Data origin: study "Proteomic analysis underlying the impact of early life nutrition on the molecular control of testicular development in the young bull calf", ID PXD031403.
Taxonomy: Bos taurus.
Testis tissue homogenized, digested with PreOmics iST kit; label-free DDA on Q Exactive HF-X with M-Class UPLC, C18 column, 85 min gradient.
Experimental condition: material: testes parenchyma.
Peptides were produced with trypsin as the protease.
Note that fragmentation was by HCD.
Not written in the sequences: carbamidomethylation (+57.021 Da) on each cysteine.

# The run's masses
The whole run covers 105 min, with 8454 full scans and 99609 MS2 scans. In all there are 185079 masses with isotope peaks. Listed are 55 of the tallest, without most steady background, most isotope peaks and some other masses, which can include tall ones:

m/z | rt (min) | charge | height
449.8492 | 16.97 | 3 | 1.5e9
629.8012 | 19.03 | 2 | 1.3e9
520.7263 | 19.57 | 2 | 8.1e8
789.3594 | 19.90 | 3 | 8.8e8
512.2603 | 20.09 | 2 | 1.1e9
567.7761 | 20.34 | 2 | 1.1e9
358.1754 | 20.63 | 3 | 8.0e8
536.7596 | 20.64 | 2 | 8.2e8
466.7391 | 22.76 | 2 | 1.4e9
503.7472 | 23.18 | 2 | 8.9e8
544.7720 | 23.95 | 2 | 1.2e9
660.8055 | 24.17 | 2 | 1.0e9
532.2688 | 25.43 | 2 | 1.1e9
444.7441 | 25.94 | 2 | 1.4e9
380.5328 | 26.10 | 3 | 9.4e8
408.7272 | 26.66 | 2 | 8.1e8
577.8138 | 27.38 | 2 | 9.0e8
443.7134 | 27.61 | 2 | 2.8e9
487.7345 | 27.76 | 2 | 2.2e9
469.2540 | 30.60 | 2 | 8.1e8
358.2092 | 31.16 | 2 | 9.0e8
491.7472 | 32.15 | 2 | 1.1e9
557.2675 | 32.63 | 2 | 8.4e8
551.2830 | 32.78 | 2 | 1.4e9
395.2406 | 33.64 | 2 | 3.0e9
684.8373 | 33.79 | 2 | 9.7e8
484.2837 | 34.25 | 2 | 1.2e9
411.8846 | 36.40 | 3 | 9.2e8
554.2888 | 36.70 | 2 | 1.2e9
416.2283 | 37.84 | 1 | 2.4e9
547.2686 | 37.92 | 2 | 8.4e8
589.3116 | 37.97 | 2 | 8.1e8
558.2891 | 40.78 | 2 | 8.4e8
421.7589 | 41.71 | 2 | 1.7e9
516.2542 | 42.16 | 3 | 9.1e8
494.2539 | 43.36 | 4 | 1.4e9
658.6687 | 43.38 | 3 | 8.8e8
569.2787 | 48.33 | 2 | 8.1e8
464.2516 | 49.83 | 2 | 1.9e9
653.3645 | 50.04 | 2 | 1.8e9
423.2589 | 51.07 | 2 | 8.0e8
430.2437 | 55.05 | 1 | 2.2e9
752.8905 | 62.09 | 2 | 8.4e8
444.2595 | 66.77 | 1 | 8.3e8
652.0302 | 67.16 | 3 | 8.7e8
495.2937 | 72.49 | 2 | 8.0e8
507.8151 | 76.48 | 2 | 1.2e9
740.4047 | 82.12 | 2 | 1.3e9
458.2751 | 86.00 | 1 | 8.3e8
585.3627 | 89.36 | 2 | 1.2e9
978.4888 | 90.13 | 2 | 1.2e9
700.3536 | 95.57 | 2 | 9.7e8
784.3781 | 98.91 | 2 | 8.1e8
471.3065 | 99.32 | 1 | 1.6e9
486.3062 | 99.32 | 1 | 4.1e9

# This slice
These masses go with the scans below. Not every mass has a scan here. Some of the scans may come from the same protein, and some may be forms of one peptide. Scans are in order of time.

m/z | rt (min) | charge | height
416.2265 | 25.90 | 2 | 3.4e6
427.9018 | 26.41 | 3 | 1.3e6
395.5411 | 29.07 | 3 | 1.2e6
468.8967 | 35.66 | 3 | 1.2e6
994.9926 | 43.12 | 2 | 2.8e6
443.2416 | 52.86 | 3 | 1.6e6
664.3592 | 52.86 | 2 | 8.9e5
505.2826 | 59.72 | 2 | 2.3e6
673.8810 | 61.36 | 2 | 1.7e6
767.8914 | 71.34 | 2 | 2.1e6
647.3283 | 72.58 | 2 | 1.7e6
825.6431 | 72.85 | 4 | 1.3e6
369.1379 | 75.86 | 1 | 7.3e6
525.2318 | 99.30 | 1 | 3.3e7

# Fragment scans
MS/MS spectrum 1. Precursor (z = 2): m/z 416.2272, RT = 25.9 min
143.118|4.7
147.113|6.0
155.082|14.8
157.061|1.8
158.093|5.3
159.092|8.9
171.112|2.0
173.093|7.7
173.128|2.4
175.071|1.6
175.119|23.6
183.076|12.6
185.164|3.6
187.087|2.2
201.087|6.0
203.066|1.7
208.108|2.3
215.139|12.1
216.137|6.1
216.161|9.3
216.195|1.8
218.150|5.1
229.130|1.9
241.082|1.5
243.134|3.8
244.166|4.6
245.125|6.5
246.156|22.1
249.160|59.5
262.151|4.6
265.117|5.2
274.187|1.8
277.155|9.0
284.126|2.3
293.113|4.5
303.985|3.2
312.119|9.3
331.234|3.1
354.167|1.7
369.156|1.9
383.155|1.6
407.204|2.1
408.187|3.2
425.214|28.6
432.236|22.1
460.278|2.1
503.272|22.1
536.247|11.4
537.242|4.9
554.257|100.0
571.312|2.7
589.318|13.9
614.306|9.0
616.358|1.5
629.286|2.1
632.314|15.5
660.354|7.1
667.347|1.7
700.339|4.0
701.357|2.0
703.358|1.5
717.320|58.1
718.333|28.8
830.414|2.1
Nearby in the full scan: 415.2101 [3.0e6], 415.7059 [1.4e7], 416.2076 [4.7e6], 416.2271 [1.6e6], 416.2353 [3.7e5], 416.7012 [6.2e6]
Likeliest peptide: LEEELAK
Assignment confidence: 85%
Alternative assignments: LEELEAK, probability 5%
Protein: Golgin B1 (GOLGB1, A0AAA9T5L8)
What each peak is for the leading candidate:
y1	147.113
y2	218.150
y3	331.234
y4	460.278
y5	589.318
b2	243.134
b5	614.306
y5-H2O	571.312
b3-H2O	354.167
a2	215.139
Apparently also in the isolation window: EAEAWAR, 2+, precursor 416.70. Ions: y1 175.119, b2 201.087, y2 246.156, y3 432.236, y4 503.272, y5 632.314, y6 703.358

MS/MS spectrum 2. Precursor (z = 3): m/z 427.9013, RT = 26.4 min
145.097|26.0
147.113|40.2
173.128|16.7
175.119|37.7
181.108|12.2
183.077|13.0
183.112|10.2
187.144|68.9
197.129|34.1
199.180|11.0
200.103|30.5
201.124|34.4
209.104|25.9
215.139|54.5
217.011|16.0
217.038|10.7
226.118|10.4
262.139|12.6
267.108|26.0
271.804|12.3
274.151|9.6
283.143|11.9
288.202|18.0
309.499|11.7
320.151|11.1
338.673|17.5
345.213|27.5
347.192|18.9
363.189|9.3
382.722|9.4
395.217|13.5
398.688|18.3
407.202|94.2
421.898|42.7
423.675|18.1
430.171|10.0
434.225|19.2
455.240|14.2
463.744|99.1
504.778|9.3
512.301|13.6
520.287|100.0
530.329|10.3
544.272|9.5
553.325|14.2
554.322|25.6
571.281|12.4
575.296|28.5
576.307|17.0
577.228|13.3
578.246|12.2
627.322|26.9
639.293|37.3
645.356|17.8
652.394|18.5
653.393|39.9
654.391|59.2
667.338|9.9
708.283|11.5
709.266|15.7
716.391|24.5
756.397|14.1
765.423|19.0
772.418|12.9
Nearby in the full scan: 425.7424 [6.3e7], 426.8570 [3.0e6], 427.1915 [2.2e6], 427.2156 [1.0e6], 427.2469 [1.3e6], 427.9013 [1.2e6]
Likeliest peptide: EILLHESERR
Assignment confidence: 99%
Protein: Golgin B1 (GOLGB1, A0AAA9T5L8)
What each peak is:
y1	175.119
y4++	274.151
y5++	338.673
y6++	407.202
y7++	463.744
y7+++	309.499
y8++	520.287
y8+++	347.192
y6-NH3++	398.688
a2	215.139
precursor-H2O+++	421.898

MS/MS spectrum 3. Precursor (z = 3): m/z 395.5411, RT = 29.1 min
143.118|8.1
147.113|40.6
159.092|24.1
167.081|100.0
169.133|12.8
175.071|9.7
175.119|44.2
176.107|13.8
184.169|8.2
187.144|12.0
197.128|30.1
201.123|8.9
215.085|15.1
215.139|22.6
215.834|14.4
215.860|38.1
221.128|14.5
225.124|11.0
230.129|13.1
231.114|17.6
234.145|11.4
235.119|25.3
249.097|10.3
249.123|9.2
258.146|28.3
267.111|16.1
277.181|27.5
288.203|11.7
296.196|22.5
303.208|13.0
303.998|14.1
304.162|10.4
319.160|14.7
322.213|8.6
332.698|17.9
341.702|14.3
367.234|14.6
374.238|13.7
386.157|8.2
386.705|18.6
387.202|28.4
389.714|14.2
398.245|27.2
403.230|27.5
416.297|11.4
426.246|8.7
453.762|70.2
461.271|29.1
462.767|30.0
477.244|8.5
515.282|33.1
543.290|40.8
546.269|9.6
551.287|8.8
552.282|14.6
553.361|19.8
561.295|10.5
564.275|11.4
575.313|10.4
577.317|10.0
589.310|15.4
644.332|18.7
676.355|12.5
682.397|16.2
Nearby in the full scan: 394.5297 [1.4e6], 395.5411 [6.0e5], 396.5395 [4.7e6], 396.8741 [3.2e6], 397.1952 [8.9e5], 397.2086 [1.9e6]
Likeliest peptide: EMELEHIRK
Assignment confidence: 99%
Protein: Golgin B1 (GOLGB1, A0AAA9T5L8)
What each peak is:
y1	147.113
y3	416.297
y4	553.361
y4++	277.181
y5	682.397
y5++	341.702
y6++	398.245
y7++	462.767
y5-H2O++	332.698
y7-H2O++	453.762

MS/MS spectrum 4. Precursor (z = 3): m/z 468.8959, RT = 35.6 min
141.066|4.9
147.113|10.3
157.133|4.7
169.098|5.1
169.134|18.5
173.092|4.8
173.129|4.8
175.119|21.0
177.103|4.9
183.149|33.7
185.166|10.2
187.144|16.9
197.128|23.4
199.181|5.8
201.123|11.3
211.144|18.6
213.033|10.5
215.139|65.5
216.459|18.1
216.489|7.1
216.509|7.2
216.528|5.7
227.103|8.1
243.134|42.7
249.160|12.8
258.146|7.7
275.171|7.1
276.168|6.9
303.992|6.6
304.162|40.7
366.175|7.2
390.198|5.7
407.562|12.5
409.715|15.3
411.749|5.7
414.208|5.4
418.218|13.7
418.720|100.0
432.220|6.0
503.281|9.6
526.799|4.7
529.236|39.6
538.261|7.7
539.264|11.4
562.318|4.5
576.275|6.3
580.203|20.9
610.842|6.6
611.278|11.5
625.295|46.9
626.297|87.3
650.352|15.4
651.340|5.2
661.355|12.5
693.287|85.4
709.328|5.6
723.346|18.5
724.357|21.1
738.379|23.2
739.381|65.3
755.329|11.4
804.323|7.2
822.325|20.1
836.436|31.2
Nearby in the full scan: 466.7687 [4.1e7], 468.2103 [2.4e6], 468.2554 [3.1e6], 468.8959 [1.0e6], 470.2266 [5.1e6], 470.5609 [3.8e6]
Likeliest peptide: RAEGDPEFLDQK
Assignment confidence: 99%
Protein: Golgin B1 (GOLGB1, A0AAA9T5L8)
What each peak is:
y1	147.113
y2	275.171
y3	390.198
y4	503.281
y5	650.352
b4	414.208
b5	529.236
b6	626.297
b7	755.329
y2-NH3	258.146

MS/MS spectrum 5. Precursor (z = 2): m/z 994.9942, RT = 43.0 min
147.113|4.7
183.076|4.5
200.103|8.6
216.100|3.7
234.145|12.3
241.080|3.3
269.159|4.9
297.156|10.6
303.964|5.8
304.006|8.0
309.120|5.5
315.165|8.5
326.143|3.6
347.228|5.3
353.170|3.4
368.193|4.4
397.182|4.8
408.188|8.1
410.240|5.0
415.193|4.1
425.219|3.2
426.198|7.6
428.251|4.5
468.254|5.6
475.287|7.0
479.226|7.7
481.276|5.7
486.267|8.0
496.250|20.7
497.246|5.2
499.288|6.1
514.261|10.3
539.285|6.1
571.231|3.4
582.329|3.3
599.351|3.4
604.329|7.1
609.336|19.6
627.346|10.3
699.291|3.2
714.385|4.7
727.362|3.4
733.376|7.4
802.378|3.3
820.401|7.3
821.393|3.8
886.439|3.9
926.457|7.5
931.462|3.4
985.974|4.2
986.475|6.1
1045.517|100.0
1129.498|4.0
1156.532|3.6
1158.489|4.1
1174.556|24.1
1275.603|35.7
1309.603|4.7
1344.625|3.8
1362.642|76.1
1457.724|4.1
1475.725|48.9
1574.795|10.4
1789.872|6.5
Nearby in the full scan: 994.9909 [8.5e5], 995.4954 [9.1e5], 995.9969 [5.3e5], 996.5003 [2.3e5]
Likeliest peptide: AQGGTVLSTEPQSEEQLSK
Assignment confidence: 99%
Protein: Golgin B1 (GOLGB1, A0AAA9T5L8)
What each peak is:
y1	147.113
y2	234.145
y3	347.228
y4	475.287
y5	604.329
y6	733.376
y7	820.401
y9	1045.517
y10	1174.556
y11	1275.603
y12	1362.642
y13	1475.725
y14	1574.795
y17	1789.872
b2	200.103
b5	415.193
b6	514.261
b7	627.346
b8	714.385
y12-H2O	1344.625
y13-H2O	1457.724
y17-H2O++	886.439
b2-NH3	183.076
b5-H2O	397.182
b6-H2O	496.250
b7-H2O	609.336
b10-H2O	926.457
a6	486.267
a7	599.351
precursor-H2O++	985.974
precursor-NH3++	986.475
internal QS	216.100
internal GGTV	315.165
internal PQSEEQ	699.291

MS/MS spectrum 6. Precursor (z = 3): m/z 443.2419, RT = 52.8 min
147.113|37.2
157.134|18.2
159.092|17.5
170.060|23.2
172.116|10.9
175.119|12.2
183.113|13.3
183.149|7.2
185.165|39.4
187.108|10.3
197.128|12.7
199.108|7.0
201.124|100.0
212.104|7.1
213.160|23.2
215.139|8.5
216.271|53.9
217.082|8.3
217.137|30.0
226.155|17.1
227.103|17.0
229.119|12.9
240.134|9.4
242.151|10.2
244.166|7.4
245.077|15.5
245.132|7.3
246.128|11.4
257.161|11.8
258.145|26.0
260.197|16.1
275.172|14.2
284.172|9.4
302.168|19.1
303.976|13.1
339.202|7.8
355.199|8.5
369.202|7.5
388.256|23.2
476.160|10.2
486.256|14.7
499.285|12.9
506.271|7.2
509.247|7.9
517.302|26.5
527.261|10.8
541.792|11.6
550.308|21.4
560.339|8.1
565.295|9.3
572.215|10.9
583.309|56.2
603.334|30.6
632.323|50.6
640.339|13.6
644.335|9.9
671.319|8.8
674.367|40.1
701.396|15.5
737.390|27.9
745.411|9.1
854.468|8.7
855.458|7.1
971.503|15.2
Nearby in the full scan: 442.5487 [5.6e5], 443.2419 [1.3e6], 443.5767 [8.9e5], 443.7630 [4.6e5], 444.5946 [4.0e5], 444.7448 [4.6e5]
Likeliest peptide: DLKPELDELQK
Assignment confidence: 99%
Protein: Golgin B1 (GOLGB1, A0AAA9T5L8)
What each peak is:
y1	147.113
y2	275.172
y3	388.256
y4	517.302
y5	632.323
y6	745.411
y8	971.503
y8++	486.256
y9++	550.308
b2	229.119
b5	583.309
y2-H2O	257.161
y2-NH3	258.145
y4-H2O	499.285
y9-NH3++	541.792
b3-H2O	339.202
b5-H2O	565.295
a2	201.124
internal KPE	355.199

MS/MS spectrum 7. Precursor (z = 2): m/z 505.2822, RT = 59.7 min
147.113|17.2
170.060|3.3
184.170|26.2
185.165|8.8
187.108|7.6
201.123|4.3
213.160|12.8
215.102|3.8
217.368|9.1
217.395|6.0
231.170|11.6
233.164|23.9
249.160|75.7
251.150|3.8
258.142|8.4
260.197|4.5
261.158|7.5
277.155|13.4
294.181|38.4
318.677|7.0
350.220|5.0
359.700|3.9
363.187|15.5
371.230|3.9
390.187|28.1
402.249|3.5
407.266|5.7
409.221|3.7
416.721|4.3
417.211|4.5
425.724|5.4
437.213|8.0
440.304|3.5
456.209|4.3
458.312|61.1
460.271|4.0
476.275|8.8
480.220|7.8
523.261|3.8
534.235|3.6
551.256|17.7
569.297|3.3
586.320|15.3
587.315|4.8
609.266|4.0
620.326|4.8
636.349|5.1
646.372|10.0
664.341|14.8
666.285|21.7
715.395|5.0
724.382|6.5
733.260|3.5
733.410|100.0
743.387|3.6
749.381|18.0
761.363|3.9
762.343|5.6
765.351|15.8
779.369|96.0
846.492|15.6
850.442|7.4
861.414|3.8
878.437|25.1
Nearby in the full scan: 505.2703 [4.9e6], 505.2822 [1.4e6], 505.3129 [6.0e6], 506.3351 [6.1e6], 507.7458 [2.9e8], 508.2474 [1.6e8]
Likeliest peptide: YLSGLLSEK
Assignment confidence: 99%
Protein: Golgin B1 (GOLGB1, A0AAA9T5L8)
What each peak is:
y1	147.113
y3	363.187
y4	476.275
y6	646.372
y7	733.410
y8	846.492
b2	277.155
y2-H2O	258.142
y7-H2O	715.395
a2	249.160
internal LSGL	371.230

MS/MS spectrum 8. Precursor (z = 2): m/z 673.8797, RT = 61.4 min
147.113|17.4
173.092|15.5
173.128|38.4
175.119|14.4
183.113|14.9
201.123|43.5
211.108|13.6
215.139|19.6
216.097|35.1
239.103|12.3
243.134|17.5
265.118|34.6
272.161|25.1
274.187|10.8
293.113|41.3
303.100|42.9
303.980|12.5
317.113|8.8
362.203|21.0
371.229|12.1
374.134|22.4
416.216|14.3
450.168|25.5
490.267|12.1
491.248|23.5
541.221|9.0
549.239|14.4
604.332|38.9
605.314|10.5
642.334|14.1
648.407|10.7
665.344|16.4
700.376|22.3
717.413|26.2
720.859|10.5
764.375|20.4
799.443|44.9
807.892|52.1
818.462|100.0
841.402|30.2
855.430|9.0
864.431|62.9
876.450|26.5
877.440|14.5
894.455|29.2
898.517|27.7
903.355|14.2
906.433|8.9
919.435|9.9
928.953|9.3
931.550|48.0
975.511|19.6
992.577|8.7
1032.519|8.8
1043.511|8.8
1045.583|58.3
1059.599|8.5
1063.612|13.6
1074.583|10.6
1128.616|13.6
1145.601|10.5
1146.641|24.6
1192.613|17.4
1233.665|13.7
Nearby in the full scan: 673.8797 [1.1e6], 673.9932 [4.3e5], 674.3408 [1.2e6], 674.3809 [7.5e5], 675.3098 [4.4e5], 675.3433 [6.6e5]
Likeliest peptide: LSSQITLLESQK
Assignment confidence: 99%
Protein: Golgin B1 (GOLGB1, A0AAA9T5L8)
What each peak is:
y1	147.113
y3	362.203
y4	491.248
y5	604.332
y6	717.413
y7	818.462
y8	931.550
y9	1059.599
y10	1146.641
y11	1233.665
b2	201.123
b4	416.216
y6-NH3	700.376
y10-H2O	1128.616
b2-H2O	183.113
a2	173.128

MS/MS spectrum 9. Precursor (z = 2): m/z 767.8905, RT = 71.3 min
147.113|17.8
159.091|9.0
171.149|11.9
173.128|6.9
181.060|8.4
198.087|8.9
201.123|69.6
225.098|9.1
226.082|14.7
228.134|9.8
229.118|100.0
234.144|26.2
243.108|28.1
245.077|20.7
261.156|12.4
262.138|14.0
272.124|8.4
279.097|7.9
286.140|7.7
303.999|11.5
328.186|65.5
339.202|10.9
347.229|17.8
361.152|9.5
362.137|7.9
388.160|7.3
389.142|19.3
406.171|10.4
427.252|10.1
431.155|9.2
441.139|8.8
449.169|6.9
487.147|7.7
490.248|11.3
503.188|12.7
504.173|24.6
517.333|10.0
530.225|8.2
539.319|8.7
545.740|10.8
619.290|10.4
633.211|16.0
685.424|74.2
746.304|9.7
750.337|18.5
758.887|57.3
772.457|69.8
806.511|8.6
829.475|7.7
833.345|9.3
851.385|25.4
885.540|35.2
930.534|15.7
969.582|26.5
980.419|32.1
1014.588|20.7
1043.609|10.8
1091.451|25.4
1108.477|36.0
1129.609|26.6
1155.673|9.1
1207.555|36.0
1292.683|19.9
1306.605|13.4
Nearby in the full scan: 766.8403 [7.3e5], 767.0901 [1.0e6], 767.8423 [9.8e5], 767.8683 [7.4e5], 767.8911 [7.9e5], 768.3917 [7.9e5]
Likeliest peptide: QNYDELSPAGLISK
Assignment confidence: 99%
Protein: Golgin B1 (GOLGB1, A0AAA9T5L8)
What each peak is:
y1	147.113
y2	234.144
y3	347.229
y5	517.333
y7	685.424
y8	772.457
y9	885.540
y10	1014.588
y11	1129.609
y12	1292.683
b2	243.108
b3	406.171
b2-H2O	225.098
b2-NH3	226.082
b3-H2O	388.160
b3-NH3	389.142
b4-H2O	503.188
b4-NH3	504.173
b5-NH3	633.211
b6-NH3	746.304
precursor-H2O++	758.887
internal LS-CO	173.128
internal LS	201.123
internal DE	245.077
internal YD	279.097
internal PAGL	339.202
internal PAGLIS	539.319

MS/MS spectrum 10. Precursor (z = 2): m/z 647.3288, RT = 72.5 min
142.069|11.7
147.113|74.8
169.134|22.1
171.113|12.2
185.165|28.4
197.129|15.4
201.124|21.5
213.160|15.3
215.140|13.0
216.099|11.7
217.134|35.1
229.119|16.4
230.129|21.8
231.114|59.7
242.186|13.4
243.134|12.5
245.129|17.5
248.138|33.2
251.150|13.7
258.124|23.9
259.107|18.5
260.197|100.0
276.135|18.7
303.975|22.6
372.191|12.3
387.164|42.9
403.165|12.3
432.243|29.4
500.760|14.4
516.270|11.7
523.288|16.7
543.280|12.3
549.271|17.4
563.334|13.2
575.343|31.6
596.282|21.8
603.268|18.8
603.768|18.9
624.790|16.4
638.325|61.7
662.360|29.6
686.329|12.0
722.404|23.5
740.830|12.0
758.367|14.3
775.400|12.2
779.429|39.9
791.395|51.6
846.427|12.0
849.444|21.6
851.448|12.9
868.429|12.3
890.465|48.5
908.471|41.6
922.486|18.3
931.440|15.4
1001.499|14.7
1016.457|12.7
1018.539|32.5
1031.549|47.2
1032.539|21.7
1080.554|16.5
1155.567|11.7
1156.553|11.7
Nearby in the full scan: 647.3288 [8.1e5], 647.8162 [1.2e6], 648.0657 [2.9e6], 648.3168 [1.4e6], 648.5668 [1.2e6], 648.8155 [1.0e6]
Likeliest peptide: QFQVELCELK
Assignment confidence: 99%
Protein: Golgin B1 (GOLGB1, A0AAA9T5L8)
What each peak is:
y1	147.113
y2	260.197
y4	549.271
y5	662.360
y6	791.395
y7	890.465
b2	276.135
y2-H2O	242.186
y8-NH3	1001.499
y8-H2O++	500.760
b2-H2O	258.124
b2-NH3	259.107
b3-NH3	387.164
b8-H2O	1016.457
a2	248.138
precursor-H2O++	638.325
internal ELC	403.165

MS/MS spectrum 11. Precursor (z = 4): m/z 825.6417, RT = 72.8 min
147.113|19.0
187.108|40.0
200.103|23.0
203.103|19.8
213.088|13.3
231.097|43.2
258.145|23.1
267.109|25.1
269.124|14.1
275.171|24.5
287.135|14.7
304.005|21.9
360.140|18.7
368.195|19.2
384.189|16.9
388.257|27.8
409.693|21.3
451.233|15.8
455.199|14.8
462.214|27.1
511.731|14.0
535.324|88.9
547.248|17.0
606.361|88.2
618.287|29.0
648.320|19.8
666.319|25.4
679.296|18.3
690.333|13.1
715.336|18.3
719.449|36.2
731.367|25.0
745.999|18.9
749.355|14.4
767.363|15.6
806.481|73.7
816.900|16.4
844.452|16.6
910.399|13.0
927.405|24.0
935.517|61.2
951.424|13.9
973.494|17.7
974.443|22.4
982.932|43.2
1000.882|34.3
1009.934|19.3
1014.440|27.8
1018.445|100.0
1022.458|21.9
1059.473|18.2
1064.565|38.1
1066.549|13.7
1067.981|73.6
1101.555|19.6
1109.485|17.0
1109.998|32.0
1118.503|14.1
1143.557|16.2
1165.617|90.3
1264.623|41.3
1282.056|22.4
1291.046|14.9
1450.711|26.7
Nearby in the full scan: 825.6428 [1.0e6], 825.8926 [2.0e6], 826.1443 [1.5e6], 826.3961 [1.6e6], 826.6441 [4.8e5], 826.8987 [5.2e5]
Likeliest peptide: HEIASQTCSPDVSHEGTQAVTEESIAFLQK
Assignment confidence: 99%
Protein: Golgin B1 (GOLGB1, A0AAA9T5L8)
What each peak is:
y1	147.113
y2	275.171
y3	388.257
y4	535.324
y5	606.361
y6	719.449
y7	806.481
y8	935.517
y9	1064.565
y10	1165.617
y21++	1143.557
b2	267.109
b4	451.233
b6	666.319
b7	767.363
b7++	384.189
b8	927.405
b9	1014.440
b18++	982.932
b19++	1018.445
b19+++	679.296
b20++	1067.981
b21++	1118.503
b21+++	745.999
b24++	1291.046
y2-NH3	258.145
b6-H2O	648.320
b7-H2O	749.355
b8-H2O++	455.199
b10-H2O++	547.248
b17-NH3++	910.399
b19-NH3++	1009.934
b20-NH3++	1059.473
b21-H2O++	1109.485
b21-NH3++	1109.998
b24-H2O++	1282.056
internal VS	187.108
internal QA	200.103
internal TE-CO	203.103
internal PD	213.088
internal TE	231.097
internal ASQ-H2O	269.124
internal ASQ	287.135
internal TEE	360.140

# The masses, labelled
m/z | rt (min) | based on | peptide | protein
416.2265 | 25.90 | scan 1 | LEEELAK | GOLGB1
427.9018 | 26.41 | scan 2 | EILLHESERR | GOLGB1
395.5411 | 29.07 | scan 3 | EMELEHIRK | GOLGB1
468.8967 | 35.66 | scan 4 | RAEGDPEFLDQK | GOLGB1
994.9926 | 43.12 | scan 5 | AQGGTVLSTEPQSEEQLSK | GOLGB1
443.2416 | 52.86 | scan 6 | DLKPELDELQK | GOLGB1
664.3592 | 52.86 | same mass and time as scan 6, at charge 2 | DLKPELDELQK | GOLGB1
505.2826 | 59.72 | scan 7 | YLSGLLSEK | GOLGB1
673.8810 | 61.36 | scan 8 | LSSQITLLESQK | GOLGB1
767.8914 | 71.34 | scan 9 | QNYDELSPAGLISK | GOLGB1
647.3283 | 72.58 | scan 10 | QFQVELCELK | GOLGB1
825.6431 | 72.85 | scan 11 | HEIASQTCSPDVSHEGTQAVTEESIAFLQK | GOLGB1
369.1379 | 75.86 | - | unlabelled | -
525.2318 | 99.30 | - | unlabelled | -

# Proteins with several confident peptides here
- Scans 1, 2, 3, 4, 5, 6, 7, 8, 9, 10 and 11: 11 peptides of Golgin B1 (GOLGB1, A0AAA9T5L8). These scans cover residues 115-133, 412-441, 470-481, 552-563, 930-943, 981-987, 995-1004, 1039-1047, 1358-1368, 1379-1387 and 1425-1434 of its 3232 residues.